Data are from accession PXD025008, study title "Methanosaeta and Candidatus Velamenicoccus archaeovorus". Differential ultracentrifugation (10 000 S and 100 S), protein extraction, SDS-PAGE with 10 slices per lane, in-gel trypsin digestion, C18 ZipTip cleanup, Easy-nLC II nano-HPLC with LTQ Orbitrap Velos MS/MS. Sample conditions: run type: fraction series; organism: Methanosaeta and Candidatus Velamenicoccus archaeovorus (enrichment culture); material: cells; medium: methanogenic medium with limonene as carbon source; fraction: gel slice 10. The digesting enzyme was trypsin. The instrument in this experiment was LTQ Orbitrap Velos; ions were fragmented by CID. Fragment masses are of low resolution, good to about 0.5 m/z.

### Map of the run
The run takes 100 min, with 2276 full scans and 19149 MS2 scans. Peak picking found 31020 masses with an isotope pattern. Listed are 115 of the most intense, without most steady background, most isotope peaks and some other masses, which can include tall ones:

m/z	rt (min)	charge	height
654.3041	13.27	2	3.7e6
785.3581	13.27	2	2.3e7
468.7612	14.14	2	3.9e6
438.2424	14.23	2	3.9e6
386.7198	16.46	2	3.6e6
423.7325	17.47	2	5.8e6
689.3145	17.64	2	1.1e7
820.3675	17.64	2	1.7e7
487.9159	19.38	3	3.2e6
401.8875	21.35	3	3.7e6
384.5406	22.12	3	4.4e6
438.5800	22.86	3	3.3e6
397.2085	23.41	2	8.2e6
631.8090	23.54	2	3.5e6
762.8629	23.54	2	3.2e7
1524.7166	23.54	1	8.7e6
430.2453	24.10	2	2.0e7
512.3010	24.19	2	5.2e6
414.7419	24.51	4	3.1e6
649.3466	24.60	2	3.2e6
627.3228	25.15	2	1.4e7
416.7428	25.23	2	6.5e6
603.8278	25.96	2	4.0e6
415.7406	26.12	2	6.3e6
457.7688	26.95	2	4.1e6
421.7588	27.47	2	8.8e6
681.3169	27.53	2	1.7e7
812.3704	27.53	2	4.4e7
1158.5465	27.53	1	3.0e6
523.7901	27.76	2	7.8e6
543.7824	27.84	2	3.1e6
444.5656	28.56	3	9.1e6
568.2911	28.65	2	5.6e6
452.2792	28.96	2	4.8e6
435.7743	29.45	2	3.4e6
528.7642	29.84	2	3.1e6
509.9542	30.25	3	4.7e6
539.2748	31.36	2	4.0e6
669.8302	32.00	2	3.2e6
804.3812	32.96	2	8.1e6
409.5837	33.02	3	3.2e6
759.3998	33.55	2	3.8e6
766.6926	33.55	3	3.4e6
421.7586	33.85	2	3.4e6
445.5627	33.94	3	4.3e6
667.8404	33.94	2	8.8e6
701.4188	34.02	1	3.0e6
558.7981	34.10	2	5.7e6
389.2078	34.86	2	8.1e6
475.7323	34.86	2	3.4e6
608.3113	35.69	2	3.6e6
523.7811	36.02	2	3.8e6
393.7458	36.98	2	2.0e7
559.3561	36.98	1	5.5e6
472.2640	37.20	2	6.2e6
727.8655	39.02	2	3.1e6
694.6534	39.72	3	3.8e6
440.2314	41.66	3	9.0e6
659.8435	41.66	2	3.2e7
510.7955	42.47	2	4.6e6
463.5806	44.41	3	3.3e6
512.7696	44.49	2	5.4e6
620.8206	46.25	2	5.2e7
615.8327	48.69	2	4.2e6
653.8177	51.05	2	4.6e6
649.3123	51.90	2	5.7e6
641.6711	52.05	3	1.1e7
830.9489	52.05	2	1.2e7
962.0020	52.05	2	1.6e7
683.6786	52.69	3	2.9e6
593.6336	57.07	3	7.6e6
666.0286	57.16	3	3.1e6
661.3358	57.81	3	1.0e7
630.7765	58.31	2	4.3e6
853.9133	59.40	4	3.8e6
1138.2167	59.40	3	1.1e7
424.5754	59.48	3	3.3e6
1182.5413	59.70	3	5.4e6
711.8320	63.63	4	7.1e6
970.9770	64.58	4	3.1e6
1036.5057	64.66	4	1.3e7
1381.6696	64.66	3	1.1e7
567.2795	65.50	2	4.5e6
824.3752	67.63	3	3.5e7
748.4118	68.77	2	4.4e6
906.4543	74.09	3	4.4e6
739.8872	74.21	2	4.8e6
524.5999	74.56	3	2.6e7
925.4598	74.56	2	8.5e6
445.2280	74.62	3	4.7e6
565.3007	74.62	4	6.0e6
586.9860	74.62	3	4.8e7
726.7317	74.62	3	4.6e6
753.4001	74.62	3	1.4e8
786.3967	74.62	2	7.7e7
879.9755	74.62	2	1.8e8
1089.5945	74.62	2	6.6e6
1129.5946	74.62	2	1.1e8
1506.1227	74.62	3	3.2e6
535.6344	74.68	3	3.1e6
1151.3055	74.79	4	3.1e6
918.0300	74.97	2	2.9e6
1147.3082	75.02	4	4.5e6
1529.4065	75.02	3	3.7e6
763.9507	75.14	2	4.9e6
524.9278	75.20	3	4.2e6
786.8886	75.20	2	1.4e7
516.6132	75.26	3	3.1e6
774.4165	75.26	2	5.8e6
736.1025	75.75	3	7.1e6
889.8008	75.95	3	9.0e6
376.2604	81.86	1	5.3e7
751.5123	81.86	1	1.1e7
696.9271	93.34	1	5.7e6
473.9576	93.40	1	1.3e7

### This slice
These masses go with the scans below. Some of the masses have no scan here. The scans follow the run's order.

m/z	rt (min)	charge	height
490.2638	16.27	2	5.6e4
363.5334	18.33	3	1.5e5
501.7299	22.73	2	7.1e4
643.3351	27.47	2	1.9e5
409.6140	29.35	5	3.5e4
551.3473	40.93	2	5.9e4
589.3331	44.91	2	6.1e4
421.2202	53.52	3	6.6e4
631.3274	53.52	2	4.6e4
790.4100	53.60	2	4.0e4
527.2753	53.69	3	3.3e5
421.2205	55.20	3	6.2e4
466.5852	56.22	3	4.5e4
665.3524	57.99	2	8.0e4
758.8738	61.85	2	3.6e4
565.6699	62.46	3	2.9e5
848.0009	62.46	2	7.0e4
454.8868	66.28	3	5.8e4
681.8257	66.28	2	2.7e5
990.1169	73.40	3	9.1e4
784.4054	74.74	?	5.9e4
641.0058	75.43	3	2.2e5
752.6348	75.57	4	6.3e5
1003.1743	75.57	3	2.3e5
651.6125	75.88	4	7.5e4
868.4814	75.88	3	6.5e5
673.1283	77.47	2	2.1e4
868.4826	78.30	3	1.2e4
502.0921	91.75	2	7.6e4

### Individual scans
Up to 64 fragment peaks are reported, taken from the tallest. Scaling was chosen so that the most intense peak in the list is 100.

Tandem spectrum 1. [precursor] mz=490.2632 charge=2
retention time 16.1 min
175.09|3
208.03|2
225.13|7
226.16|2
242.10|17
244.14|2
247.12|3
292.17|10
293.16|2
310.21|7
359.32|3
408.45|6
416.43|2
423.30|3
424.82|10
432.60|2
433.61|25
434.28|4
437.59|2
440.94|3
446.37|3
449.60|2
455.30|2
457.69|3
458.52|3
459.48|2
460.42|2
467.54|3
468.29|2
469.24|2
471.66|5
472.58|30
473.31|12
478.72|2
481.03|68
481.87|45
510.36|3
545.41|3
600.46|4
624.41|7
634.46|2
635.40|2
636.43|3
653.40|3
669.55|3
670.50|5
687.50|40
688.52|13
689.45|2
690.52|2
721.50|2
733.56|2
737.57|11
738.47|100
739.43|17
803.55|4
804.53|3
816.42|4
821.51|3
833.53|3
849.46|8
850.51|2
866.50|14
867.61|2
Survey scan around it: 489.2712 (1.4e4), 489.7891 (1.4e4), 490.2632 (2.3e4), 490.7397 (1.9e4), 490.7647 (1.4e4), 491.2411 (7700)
Sequence: IQNNSIYK [firm, 99%]
Annotated peaks: 225.13 is b2-NH3, 242.10 is b2, 292.17 is y2-H2O, 310.21 is y2, 423.30 is y3, 424.82 is y7-H2O++, 433.61 is y7++, 481.03 is p-H2O++, 510.36 is y4, 624.41 is y5, 653.40 is b6-NH3, 670.50 is b6, 721.50 is y6-NH3, 738.47 is y6, 739.43 is y6 M+1, 816.42 is b7-NH3, 833.53 is b7, 849.46 is y7-NH3, 850.51 is y7-NH3 M+1, 866.50 is y7, 867.61 is y7 M+1

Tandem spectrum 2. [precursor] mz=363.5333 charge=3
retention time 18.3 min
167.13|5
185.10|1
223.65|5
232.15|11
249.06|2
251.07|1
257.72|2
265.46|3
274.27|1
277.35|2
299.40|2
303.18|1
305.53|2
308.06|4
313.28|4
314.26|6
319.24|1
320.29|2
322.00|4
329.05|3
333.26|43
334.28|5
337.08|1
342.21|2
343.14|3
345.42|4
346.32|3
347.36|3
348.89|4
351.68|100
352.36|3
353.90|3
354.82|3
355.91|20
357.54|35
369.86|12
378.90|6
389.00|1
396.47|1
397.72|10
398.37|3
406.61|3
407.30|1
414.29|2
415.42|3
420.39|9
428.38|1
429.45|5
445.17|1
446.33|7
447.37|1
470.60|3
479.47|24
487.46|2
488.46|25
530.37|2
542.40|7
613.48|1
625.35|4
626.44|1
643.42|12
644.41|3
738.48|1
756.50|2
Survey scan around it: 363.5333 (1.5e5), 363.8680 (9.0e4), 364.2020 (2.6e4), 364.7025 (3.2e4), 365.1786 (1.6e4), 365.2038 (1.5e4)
Sequence: IYHAGTLTGR [firm, 99%]
Annotated peaks: 232.15 is y2, 333.26 is y3, 357.54 is p-H2O+++, 369.86 is b7-H2O++, 378.90 is b7++, 397.72 is y8-H2O++, 414.29 is b3, 420.39 is b8-H2O++, 446.33 is y4, 447.37 is y4 M+1, 479.47 is y9-H2O++, 488.46 is y9++, 530.37 is y5-NH3, 542.40 is b5, 625.35 is b6-H2O, 626.44 is b6-H2O M+1, 643.42 is b6, 644.41 is b6 M+1, 756.50 is b7

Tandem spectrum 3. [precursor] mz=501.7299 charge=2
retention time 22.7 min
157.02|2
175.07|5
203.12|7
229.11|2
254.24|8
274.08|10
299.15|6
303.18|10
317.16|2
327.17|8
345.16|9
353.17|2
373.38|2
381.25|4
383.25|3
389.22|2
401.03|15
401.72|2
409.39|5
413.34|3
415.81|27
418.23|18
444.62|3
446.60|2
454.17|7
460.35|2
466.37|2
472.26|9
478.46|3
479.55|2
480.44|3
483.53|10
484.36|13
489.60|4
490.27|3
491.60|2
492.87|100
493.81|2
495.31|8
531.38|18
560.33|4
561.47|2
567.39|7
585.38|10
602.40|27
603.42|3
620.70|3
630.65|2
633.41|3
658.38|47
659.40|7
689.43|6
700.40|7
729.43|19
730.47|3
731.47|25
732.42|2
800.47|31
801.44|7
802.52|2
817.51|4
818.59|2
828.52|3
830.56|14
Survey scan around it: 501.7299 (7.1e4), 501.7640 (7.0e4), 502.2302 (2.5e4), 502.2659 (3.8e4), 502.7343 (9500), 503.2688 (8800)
Sequence: SDAAYNSFK [firm, 99%]
Annotated peaks: 175.07 is a2, 203.12 is b2, 274.08 is b3, 327.17 is b4-H2O, 345.16 is b4, 381.25 is y3, 401.03 is y7++, 490.27 is b5-H2O, 492.87 is p-H2O++, 495.31 is y4, 658.38 is y5, 659.40 is y5 M+1, 729.43 is y6, 730.47 is y6 M+1, 800.47 is y7, 801.44 is y7 M+1

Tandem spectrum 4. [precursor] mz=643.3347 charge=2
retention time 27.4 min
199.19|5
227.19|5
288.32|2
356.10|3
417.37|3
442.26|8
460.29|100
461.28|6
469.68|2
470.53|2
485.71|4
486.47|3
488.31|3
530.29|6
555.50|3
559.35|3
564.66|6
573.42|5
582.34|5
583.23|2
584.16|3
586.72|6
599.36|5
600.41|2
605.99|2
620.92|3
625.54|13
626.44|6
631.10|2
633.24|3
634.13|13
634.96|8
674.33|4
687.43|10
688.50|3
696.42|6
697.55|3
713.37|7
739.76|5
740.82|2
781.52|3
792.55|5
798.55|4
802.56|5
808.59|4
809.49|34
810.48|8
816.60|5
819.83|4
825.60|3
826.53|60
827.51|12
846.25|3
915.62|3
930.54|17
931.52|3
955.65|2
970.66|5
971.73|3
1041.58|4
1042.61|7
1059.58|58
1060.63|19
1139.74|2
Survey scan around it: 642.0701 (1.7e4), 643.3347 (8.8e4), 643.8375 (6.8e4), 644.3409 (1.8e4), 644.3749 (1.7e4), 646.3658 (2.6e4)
Sequence: IIENENIPTDK [firm, 99%]
Annotated peaks: 199.19 is a2, 227.19 is b2, 460.29 is y4, 461.28 is y4 M+1, 530.29 is y9++, 573.42 is y5, 582.34 is b5-NH3, 583.23 is b5-NH3 M+1, 599.36 is b5, 600.41 is b5 M+1, 634.13 is p-H2O++, 687.43 is y6, 688.50 is y6 M+1, 696.42 is b6-NH3, 697.55 is b6-NH3 M+1, 713.37 is b6, 809.49 is b7-NH3, 810.48 is b7-NH3 M+1, 816.60 is y7, 826.53 is b7, 827.51 is b7 M+1, 930.54 is y8, 931.52 is y8 M+1, 1041.58 is y9-H2O, 1042.61 is y9-NH3, 1059.58 is y9, 1060.63 is y9 M+1, 1139.74 is b10

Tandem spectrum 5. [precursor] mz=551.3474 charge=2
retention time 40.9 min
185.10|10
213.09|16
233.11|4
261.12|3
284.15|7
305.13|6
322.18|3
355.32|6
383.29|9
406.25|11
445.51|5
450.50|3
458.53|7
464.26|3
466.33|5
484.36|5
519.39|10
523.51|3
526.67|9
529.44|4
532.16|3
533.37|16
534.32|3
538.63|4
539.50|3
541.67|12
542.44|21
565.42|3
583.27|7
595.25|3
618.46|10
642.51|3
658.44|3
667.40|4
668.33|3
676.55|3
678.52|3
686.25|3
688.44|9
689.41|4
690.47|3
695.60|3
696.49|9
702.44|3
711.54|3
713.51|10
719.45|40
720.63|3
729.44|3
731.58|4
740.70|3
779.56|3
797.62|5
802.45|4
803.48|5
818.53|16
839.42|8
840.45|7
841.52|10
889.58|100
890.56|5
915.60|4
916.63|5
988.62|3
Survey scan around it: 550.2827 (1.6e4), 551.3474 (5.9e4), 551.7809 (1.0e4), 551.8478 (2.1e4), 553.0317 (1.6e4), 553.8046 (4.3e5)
Sequence: IVAVTVLTSAK [firm, 99%]
Annotated peaks: 185.10 is a2, 213.09 is b2, 284.15 is b3, 305.13 is y3, 355.32 is a4, 383.29 is b4, 406.25 is y4, 466.33 is b5-H2O, 484.36 is b5, 519.39 is y5, 542.44 is p-H2O++, 565.42 is b6-H2O, 583.27 is b6, 618.46 is y6, 678.52 is b7-H2O, 696.49 is b7, 702.44 is y7-NH3, 719.45 is y7, 720.63 is y7 M+1, 779.56 is b8-H2O, 797.62 is b8, 818.53 is y8, 889.58 is y9, 890.56 is y9 M+1, 988.62 is y10

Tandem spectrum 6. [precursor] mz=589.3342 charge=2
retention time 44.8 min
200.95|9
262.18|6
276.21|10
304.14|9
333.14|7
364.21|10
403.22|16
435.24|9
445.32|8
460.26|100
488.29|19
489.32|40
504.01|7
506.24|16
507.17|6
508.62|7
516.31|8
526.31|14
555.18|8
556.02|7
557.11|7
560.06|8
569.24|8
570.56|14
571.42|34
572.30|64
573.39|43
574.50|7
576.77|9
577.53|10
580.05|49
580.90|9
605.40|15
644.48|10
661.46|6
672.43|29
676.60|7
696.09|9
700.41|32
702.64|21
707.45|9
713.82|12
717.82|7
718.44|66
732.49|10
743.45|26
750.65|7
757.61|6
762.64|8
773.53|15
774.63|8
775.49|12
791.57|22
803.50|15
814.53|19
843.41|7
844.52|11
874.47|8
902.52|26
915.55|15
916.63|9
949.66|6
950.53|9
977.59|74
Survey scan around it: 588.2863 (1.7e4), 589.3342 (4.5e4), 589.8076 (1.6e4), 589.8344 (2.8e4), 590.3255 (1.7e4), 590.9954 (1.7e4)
Sequence: TVYAAVLGVER [firm, 99%]
Annotated peaks: 304.14 is y2, 364.21 is b3, 403.22 is y3, 435.24 is b4, 460.26 is y4, 488.29 is b5-H2O, 489.32 is y9++, 506.24 is b5, 507.17 is b5 M+1, 573.39 is y5, 574.50 is y5 M+1, 580.05 is p-H2O++, 605.40 is b6, 672.43 is y6, 700.41 is b7-H2O, 718.44 is b7, 743.45 is y7, 775.49 is b8, 814.53 is y8, 874.47 is b9, 977.59 is y9

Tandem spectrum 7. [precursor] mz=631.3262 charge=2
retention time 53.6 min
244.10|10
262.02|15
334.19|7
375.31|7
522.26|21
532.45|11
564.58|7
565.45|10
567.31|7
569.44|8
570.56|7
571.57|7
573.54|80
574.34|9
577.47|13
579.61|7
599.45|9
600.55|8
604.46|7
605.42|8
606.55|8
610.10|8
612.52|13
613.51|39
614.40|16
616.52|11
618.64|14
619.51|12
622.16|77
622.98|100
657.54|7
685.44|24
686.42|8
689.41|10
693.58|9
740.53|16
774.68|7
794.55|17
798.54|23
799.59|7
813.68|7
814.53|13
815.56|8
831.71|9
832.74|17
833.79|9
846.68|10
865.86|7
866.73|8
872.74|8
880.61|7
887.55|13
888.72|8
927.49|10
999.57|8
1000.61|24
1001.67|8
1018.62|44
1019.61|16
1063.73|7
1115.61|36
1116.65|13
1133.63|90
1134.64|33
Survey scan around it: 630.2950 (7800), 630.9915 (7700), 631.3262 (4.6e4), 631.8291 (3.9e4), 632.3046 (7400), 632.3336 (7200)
Sequence: KDGYLYFLDK [firm, 99%]
Annotated peaks: 244.10 is b2, 375.31 is y3, 522.26 is y4, 567.31 is y9++, 577.47 is b5, 622.16 is p-H2O++, 685.44 is y5, 686.42 is y5 M+1, 740.53 is b6, 798.54 is y6, 799.59 is y6 M+1, 887.55 is b7, 888.72 is b7 M+1, 1000.61 is b8, 1001.67 is b8 M+1, 1018.62 is y8, 1019.61 is y8 M+1, 1115.61 is b9, 1133.63 is y9, 1134.64 is y9 M+1

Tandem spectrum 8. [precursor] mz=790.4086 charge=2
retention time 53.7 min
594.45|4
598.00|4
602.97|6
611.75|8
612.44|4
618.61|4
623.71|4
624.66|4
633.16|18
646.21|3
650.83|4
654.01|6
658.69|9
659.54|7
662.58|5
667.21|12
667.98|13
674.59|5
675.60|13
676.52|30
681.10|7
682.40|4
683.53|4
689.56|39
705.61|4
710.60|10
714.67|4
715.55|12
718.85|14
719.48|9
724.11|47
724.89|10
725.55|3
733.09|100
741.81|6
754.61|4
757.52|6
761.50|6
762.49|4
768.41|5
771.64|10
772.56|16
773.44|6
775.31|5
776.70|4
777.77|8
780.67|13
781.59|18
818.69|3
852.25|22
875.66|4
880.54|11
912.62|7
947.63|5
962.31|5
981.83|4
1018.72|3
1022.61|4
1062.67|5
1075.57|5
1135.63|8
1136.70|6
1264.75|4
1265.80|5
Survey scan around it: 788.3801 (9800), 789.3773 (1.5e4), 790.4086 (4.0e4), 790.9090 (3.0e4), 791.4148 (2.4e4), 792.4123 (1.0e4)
Sequence: VFRDDKNFLELSP [firm, 99%]
Annotated peaks: 633.16 is b5, 667.21 is y11++, 689.56 is b11++, 724.11 is b12-H2O++, 733.09 is b12++, 761.50 is b6, 781.59 is p-H2O++, 947.63 is y8, 1022.61 is b8, 1062.67 is y9, 1135.63 is b9, 1136.70 is b9 M+1, 1264.75 is b10

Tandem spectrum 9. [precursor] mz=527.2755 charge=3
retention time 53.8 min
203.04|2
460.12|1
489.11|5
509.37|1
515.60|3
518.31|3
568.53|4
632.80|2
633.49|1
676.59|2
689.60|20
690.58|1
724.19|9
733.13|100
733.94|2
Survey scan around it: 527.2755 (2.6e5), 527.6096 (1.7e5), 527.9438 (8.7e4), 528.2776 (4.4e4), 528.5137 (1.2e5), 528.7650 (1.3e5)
Sequence: VFRDDKNFLELSP [firm, 99%]
Annotated peaks: 489.11 is b12+++, 518.31 is b4, 568.53 is b9++, 632.80 is b10++, 689.60 is b11++, 724.19 is b12-H2O++, 733.13 is b12++

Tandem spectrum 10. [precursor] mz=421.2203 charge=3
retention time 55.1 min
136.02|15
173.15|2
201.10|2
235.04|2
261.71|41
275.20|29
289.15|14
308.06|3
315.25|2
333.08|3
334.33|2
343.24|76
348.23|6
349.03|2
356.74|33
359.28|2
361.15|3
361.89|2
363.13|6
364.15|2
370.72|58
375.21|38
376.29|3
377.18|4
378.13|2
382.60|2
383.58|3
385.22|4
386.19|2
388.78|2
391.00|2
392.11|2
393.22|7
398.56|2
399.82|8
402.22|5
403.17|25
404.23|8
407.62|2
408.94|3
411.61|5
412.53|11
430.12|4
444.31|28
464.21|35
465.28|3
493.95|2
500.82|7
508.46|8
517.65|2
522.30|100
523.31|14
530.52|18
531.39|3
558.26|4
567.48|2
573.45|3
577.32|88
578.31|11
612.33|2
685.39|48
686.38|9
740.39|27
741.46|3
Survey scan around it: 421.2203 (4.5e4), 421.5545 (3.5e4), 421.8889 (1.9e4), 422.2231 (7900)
Same neutral mass as scan 7, at another charge, but 2 min later. Recurring here: scan 7's b5, b6, y3, y4 and y5.
Sequence: KDGYLYFLDK [firm, 99%]
Annotated peaks: 136.02 is imm. Y, 261.71 is y4++, 289.15 is b5++, 343.24 is y5++, 370.72 is b6++, 375.21 is y3, 376.29 is y3 M+1, 399.82 is y6++, 444.31 is b7++, 464.21 is b4, 465.28 is b4 M+1, 522.30 is y4, 523.31 is y4 M+1, 577.32 is b5, 578.31 is b5 M+1, 685.39 is y5, 686.38 is y5 M+1, 740.39 is b6, 741.46 is b6 M+1

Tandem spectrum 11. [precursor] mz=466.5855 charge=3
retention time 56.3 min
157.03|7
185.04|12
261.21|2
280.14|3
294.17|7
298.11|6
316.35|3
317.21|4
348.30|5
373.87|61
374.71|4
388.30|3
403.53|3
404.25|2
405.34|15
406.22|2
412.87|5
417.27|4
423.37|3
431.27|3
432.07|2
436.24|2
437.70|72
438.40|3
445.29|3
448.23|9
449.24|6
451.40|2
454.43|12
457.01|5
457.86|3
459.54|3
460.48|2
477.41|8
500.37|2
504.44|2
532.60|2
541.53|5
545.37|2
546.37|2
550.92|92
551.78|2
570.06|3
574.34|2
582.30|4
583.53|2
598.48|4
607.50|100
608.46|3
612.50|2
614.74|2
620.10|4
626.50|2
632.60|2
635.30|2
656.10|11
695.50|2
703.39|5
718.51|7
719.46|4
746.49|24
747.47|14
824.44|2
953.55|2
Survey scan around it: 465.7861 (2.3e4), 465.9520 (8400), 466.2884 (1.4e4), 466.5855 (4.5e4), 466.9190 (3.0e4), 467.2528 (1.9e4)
Sequence: SPIFEELQHLGK [firm, 99%]
Annotated peaks: 157.03 is a2, 185.04 is b2, 280.14 is b3-H2O, 298.11 is b3, 317.21 is y3, 348.30 is y6++, 405.34 is y10+++, 412.87 is y7++, 437.70 is y11+++, 445.29 is b4, 454.43 is y4, 477.41 is y8++, 550.92 is y9++, 574.34 is b5, 582.30 is y5, 607.50 is y10++, 626.50 is b11++, 656.10 is y11++, 695.50 is y6, 703.39 is b6, 824.44 is y7, 953.55 is y8

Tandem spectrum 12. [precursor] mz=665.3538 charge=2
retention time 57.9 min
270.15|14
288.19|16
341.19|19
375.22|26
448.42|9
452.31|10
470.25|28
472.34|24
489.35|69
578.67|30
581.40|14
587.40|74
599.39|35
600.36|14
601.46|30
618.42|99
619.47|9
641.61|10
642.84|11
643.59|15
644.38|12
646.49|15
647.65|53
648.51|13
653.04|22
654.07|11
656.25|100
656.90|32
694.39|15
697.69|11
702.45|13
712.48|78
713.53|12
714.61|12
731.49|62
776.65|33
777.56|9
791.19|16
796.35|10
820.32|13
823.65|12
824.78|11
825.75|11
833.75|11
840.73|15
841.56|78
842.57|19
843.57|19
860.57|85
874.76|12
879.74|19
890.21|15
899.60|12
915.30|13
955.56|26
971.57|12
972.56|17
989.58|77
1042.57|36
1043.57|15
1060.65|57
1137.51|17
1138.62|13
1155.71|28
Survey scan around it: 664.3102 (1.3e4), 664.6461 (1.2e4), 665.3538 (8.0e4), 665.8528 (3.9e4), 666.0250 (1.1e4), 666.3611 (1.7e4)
Sequence: GVLAEELENSLR [firm, 99%]
Annotated peaks: 288.19 is y2, 341.19 is b4, 375.22 is y3, 452.31 is b5-H2O, 470.25 is b5, 472.34 is y4-NH3, 489.35 is y4, 581.40 is b6-H2O, 587.40 is y10++, 599.39 is b6, 618.42 is y5, 619.47 is y5 M+1, 656.25 is p-H2O++, 694.39 is b7-H2O, 712.48 is b7, 731.49 is y6, 841.56 is b8, 860.57 is y7, 955.56 is b9, 971.57 is y8-H2O, 972.56 is y8-NH3, 989.58 is y8, 1042.57 is b10, 1060.65 is y9, 1155.71 is b11

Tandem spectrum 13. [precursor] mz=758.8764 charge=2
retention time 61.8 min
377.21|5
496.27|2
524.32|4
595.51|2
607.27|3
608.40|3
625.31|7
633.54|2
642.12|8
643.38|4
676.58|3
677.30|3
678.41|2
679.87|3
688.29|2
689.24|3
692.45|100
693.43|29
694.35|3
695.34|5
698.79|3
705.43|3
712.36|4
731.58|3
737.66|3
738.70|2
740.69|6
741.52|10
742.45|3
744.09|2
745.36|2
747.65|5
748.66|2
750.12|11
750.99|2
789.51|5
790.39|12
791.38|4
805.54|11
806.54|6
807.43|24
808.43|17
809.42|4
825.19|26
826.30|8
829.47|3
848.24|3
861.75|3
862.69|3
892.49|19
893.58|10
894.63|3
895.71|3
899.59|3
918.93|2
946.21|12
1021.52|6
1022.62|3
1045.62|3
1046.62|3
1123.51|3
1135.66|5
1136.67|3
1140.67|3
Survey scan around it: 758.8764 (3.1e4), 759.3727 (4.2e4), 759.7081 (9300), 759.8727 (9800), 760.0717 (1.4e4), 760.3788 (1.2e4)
Sequence: FSFNESIPAFTTR [firm, 99%]
Annotated peaks: 377.21 is y3, 496.27 is b4, 524.32 is y4, 607.27 is b5-H2O, 625.31 is b5, 642.12 is y11++, 692.45 is y6, 693.43 is y6 M+1, 695.34 is b6-NH3, 712.36 is b6, 750.12 is p-H2O++, 805.54 is y7, 806.54 is y7 M+1, 807.43 is b7-H2O, 892.49 is y8, 893.58 is y8 M+1, 1021.52 is y9, 1022.62 is y9 M+1, 1123.51 is b10-NH3, 1135.66 is y10, 1136.67 is y10 M+1, 1140.67 is b10

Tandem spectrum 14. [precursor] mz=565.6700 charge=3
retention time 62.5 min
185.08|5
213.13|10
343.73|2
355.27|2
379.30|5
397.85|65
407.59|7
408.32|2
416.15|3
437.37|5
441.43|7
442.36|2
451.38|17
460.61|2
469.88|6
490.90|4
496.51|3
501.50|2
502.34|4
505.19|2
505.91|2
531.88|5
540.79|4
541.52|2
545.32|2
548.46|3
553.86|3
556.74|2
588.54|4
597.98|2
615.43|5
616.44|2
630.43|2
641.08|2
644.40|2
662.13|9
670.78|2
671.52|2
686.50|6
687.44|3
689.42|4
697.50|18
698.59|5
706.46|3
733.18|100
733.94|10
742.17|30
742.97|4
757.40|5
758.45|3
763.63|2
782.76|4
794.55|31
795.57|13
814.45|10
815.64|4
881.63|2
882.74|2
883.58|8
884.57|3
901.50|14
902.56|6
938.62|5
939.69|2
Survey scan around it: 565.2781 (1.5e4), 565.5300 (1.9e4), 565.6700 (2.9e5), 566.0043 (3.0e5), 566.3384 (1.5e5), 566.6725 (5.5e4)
Sequence: IVAAFIAAGSPPALLQR [firm, 99%]
Annotated peaks: 213.13 is b2, 355.27 is b4, 397.85 is y7++, 416.15 is y3, 441.43 is y8++, 451.38 is b10++, 469.88 is y9++, 502.34 is b5, 540.79 is y11++, 615.43 is b6, 616.44 is b6 M+1, 662.13 is y13-H2O++, 686.50 is b7, 687.44 is b7 M+1, 697.50 is y6, 698.59 is y6 M+1, 706.46 is y14++, 733.18 is y15-H2O++, 742.17 is y15++, 757.40 is b8, 794.55 is y7, 795.57 is y7 M+1, 814.45 is b9, 815.64 is b9 M+1, 881.63 is y8, 901.50 is b10, 902.56 is b10 M+1, 938.62 is y9, 939.69 is y9 M+1

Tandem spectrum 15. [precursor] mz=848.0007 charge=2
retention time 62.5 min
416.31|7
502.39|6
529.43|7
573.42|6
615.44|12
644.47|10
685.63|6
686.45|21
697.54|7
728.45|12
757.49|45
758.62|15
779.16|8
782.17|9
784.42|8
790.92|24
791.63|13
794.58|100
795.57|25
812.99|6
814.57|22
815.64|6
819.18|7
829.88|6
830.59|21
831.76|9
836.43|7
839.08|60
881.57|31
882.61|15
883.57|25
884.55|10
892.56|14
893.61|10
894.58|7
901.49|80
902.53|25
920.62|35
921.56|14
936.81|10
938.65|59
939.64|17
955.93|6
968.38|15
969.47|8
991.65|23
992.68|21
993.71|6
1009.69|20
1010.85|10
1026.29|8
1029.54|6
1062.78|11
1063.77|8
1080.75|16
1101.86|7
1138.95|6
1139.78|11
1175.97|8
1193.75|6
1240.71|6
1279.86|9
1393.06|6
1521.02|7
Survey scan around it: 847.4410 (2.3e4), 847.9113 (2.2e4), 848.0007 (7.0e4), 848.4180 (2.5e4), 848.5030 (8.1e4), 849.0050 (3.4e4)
Same neutral mass as scan 14, in a different charge state and at about the same time. Recurring here: that scan's b8, b9, b10, y3, y6, y7, y8 and y9.
Sequence: IVAAFIAAGSPPALLQR [firm, 99%]
Annotated peaks: 416.31 is y3, 502.39 is b5, 529.43 is y4, 615.44 is b6, 686.45 is b7, 697.54 is y6, 757.49 is b8, 758.62 is b8 M+1, 791.63 is y16++, 794.58 is y7, 795.57 is y7 M+1, 814.57 is b9, 815.64 is b9 M+1, 839.08 is p-H2O++, 881.57 is y8, 882.61 is y8 M+1, 883.57 is b10-H2O, 884.55 is b10-H2O M+1, 901.49 is b10, 902.53 is b10 M+1, 920.62 is y9-H2O, 938.65 is y9, 939.64 is y9 M+1, 991.65 is y10-H2O, 1009.69 is y10, 1010.85 is y10 M+1, 1080.75 is y11, 1193.75 is y12, 1279.86 is b14, 1393.06 is b15, 1521.02 is b16

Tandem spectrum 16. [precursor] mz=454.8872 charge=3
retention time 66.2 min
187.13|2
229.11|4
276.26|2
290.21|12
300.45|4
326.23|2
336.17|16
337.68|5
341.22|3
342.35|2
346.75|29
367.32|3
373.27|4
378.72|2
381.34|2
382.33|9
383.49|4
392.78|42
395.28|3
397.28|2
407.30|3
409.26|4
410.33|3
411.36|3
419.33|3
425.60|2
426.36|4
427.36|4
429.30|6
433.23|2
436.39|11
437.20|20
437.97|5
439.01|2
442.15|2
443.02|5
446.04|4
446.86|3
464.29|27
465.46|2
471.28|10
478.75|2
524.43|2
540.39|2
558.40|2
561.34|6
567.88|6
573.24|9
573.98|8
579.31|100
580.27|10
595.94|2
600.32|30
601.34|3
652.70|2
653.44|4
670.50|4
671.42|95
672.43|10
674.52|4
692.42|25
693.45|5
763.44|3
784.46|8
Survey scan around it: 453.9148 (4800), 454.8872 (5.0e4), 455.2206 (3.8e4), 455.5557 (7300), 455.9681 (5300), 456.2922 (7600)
Sequence: LDLEEALDGMEK [firm, 99%]
Annotated peaks: 229.11 is b2, 276.26 is y2, 290.21 is y5++, 336.17 is b6++, 346.75 is y6++, 382.33 is y7++, 392.78 is b7++, 407.30 is y3, 464.29 is y4, 465.46 is y4 M+1, 471.28 is b4, 478.75 is b9++, 561.34 is y5-H2O, 567.88 is y10++, 579.31 is y5, 580.27 is y5 M+1, 600.32 is b5, 601.34 is b5 M+1, 671.42 is b6, 672.43 is b6 M+1, 692.42 is y6, 693.45 is y6 M+1, 763.44 is y7, 784.46 is b7

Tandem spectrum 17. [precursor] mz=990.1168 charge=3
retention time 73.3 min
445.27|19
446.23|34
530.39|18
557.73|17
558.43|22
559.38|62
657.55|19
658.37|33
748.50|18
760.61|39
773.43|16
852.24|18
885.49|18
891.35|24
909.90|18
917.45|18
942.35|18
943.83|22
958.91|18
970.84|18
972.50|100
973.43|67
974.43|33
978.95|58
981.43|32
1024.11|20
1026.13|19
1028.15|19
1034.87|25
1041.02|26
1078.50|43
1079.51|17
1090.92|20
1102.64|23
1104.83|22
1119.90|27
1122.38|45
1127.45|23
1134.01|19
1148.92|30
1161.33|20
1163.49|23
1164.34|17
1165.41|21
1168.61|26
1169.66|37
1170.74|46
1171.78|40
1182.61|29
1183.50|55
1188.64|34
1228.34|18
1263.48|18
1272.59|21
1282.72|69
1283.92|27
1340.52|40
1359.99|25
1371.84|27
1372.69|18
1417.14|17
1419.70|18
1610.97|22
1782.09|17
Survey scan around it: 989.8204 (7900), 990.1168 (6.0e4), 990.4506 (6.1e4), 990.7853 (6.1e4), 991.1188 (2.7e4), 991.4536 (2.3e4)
Sequence: none found

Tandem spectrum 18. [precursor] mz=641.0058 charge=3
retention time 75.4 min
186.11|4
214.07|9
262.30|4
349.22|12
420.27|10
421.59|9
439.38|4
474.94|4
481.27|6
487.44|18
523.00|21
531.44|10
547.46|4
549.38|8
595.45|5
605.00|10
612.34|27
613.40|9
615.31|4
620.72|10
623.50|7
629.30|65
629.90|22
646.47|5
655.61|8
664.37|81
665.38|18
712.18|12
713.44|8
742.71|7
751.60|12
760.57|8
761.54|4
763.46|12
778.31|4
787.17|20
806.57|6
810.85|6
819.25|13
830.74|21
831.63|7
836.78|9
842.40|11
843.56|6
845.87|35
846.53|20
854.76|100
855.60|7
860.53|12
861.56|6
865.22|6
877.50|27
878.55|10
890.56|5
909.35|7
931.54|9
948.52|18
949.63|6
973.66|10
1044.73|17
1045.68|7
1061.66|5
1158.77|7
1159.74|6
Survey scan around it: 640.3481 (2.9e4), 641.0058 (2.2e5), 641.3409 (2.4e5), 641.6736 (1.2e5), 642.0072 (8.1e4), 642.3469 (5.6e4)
Sequence: NVATLITFLANVDEASSR [firm, 99%]
Annotated peaks: 186.11 is a2, 214.07 is b2, 262.30 is y2, 349.22 is y3, 420.27 is y4, 439.38 is y8++, 474.94 is y9++, 481.27 is b5-H2O, 487.44 is b9++, 523.00 is b10++, 531.44 is y10++, 549.38 is y5, 595.45 is b6-NH3, 605.00 is y11++, 612.34 is b6, 613.40 is b6 M+1, 620.72 is b12-H2O++, 629.30 is b12++, 655.61 is y12++, 664.37 is y6, 665.38 is y6 M+1, 712.18 is y13++, 713.44 is b7, 751.60 is b14++, 763.46 is y7, 787.17 is b15++, 819.25 is y15++, 830.74 is b16++, 845.87 is y16-H2O++ or y16-NH3++, 854.76 is y16++, 860.53 is b8, 861.56 is b8 M+1, 877.50 is y8, 878.55 is y8 M+1, 948.52 is y9, 949.63 is y9 M+1, 973.66 is b9, 1044.73 is b10, 1045.68 is b10 M+1, 1061.66 is y10, 1158.77 is b11, 1159.74 is b11 M+1

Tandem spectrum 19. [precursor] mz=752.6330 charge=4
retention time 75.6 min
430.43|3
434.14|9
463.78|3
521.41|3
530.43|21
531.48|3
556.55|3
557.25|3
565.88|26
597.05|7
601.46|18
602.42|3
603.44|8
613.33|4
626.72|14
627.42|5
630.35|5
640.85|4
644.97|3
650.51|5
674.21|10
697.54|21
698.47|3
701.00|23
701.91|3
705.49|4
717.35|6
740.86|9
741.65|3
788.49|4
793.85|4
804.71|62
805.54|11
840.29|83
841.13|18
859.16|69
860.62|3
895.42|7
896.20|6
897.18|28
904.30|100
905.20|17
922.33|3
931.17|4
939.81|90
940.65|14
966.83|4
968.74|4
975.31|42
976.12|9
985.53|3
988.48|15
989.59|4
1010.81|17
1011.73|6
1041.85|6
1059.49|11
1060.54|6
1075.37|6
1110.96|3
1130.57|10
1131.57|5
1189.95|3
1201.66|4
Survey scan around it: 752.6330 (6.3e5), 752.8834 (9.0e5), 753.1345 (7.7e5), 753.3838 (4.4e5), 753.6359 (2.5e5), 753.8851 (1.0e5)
Sequence: DGFNPVSAAEAAAQADVIQILTQDHVQAK [firm, 99%]
Annotated peaks: 434.14 is b4, 463.78 is y8++, 530.43 is b11++, 565.88 is b12++, 601.46 is b13++, 613.33 is b6-NH3, 626.72 is y17+++, 630.35 is b6, 640.85 is y11++, 674.21 is y19+++, 697.54 is y12++ or y6, 701.00 is b15++, 717.35 is b7, 740.86 is y21+++, 788.49 is b8, 804.71 is y14++, 840.29 is y15++, 859.16 is y25+++, 897.18 is y26+++, 904.30 is y16++, 939.81 is y17++, 975.31 is y18++, 988.48 is b10, 989.59 is b10 M+1, 1010.81 is y19++, 1059.49 is b11, 1060.54 is b11 M+1, 1130.57 is b12, 1131.57 is b12 M+1, 1201.66 is b13

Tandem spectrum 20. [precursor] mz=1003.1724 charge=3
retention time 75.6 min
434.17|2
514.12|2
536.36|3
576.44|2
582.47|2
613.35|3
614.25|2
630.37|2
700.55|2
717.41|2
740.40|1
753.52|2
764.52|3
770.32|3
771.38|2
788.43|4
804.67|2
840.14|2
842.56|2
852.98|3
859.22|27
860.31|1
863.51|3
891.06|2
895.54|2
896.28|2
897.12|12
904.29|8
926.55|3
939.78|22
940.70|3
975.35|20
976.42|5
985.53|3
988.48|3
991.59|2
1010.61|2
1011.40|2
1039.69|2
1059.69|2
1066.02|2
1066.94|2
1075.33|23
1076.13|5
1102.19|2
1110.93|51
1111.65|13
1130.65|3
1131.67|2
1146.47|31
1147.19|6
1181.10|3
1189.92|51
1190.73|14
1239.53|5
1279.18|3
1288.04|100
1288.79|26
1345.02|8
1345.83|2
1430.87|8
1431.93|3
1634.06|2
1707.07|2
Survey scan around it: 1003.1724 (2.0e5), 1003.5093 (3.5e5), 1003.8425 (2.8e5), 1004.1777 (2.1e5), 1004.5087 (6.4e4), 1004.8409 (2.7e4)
Same neutral mass as scan 19, in a different charge state and at about the same time. Shared peaks include that scan's b10, b11, b12, y16++, y17++, y18++, y19++ and y26+++.
Sequence: DGFNPVSAAEAAAQADVIQILTQDHVQAK [firm, 99%]
Annotated peaks: 434.17 is b4, 613.35 is b6-NH3, 614.25 is b6-NH3 M+1, 630.37 is b6, 717.41 is b7, 764.52 is y22+++, 770.32 is b8-H2O, 788.43 is b8, 859.22 is y25+++ or b9, 897.12 is y26+++, 904.29 is y16++, 926.55 is y8, 939.78 is y17++, 975.35 is y18++, 988.48 is b10, 1010.61 is y19++, 1039.69 is y9, 1059.69 is b11, 1075.33 is y20++, 1110.93 is y21++, 1130.65 is b12, 1131.67 is b12 M+1, 1146.47 is y22++, 1147.19 is b23-H2O++, 1189.92 is y23++, 1239.53 is y24++, 1288.04 is y25++, 1345.02 is y26++

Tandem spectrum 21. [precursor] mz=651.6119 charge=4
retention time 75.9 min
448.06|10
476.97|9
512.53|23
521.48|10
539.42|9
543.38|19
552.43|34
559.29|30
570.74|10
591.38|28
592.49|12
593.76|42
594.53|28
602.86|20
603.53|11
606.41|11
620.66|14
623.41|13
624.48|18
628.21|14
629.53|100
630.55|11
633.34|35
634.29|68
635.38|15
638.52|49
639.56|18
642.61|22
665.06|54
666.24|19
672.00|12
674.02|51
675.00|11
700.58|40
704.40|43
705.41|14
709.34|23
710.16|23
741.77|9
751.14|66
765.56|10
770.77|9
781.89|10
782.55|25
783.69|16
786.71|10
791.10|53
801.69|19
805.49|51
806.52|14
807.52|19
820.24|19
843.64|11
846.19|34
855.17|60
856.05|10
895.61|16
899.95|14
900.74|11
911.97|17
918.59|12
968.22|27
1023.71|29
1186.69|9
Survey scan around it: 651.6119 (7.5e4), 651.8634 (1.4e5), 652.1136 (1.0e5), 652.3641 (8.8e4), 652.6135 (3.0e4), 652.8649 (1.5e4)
Sequence: ALLGNTVLLGAYAAATGQLTLDDLTK [firm, 99%]
Annotated peaks: 552.43 is y10++ or b6-H2O, 591.38 is y5, 592.49 is y5 M+1, 602.86 is y11++, 629.53 is b13++, 638.52 is y12++, 665.06 is b14++, 674.02 is y13++, 700.58 is b15++, 704.40 is y6, 705.41 is y6 M+1, 751.14 is b16++, 765.56 is b8-NH3, 782.55 is b8, 783.69 is b8 M+1, 791.10 is y15++, 805.49 is y7, 806.52 is y7 M+1, 843.64 is b18++, 855.17 is y17++, 895.61 is b9, 918.59 is y8, 968.22 is y19++, 1023.71 is b11, 1186.69 is b12 or y11-H2O

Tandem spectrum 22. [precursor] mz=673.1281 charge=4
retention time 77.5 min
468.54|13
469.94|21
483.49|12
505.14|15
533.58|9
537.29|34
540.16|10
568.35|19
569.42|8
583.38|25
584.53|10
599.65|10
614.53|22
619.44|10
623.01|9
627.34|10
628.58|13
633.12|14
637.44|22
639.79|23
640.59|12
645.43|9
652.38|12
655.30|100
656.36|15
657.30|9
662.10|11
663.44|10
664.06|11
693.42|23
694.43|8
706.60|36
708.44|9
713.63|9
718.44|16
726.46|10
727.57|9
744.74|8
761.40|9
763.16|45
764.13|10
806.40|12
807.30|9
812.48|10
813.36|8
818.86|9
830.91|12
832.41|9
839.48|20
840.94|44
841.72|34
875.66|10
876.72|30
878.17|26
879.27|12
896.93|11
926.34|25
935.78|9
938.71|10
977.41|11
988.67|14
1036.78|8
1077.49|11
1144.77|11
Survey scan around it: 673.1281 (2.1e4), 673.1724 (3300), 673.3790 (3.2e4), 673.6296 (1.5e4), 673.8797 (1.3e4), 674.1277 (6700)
Sequence: not identified

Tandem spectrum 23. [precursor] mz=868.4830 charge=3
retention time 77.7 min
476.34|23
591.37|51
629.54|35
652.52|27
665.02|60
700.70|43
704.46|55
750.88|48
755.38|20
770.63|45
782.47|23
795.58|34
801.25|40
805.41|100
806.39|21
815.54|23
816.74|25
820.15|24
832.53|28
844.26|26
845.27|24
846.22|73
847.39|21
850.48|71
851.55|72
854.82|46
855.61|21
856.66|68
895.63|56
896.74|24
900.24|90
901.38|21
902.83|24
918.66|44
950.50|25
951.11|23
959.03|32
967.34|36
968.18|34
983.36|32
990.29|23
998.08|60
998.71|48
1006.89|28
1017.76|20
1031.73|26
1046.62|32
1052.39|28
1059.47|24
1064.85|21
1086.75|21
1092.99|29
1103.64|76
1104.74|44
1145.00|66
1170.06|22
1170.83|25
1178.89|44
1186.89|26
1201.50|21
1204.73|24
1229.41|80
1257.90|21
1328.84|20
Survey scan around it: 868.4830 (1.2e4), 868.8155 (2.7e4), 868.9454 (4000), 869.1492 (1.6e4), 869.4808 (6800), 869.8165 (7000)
The same neutral mass as scan 21, in a different charge state, but 2 min later. Shared peaks include that scan's b14++, b15++, b16++, y5, y6, y7, y8 and y17++.
Sequence: ALLGNTVLLGAYAAATGQLTLDDLTK [firm, 99%]
Annotated peaks: 476.34 is y4, 591.37 is y5, 629.54 is b13++, 652.52 is b7-NH3, 665.02 is b14++, 700.70 is b15++, 704.46 is y6, 750.88 is b16++, 770.63 is b17-H2O++, 805.41 is y7, 806.39 is y7 M+1, 854.82 is y17++, 895.63 is b9, 896.74 is b9 M+1, 900.24 is b19++, 918.66 is y8, 950.50 is b20++, 1017.76 is y20++, 1046.62 is y9, 1064.85 is b22++, 1103.64 is y10, 1104.74 is y10 M+1, 1178.89 is b24++, 1186.89 is b12, 1204.73 is y11, 1229.41 is b25++, 1257.90 is b13 or y25-H2O++, 1328.84 is b14

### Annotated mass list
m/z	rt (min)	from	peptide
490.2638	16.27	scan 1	IQNNSIYK
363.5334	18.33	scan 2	IYHAGTLTGR
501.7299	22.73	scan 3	SDAAYNSFK
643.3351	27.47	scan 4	IIENENIPTDK
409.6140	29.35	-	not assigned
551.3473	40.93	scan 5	IVAVTVLTSAK
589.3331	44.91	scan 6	TVYAAVLGVER
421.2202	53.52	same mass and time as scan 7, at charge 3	KDGYLYFLDK
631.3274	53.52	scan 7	KDGYLYFLDK
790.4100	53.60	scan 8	VFRDDKNFLELSP
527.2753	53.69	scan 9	VFRDDKNFLELSP
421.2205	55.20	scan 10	KDGYLYFLDK
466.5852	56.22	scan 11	SPIFEELQHLGK
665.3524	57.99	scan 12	GVLAEELENSLR
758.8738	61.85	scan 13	FSFNESIPAFTTR
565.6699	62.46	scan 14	IVAAFIAAGSPPALLQR
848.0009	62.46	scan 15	IVAAFIAAGSPPALLQR
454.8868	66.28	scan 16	LDLEEALDGMEK
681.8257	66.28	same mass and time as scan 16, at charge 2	LDLEEALDGMEK
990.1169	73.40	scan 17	not assigned
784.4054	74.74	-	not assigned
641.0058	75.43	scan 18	NVATLITFLANVDEASSR
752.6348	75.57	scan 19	DGFNPVSAAEAAAQADVIQILTQDHVQAK
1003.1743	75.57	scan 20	DGFNPVSAAEAAAQADVIQILTQDHVQAK
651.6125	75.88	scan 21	ALLGNTVLLGAYAAATGQLTLDDLTK
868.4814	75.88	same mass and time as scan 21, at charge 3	ALLGNTVLLGAYAAATGQLTLDDLTK
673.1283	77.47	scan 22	not assigned
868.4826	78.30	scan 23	ALLGNTVLLGAYAAATGQLTLDDLTK
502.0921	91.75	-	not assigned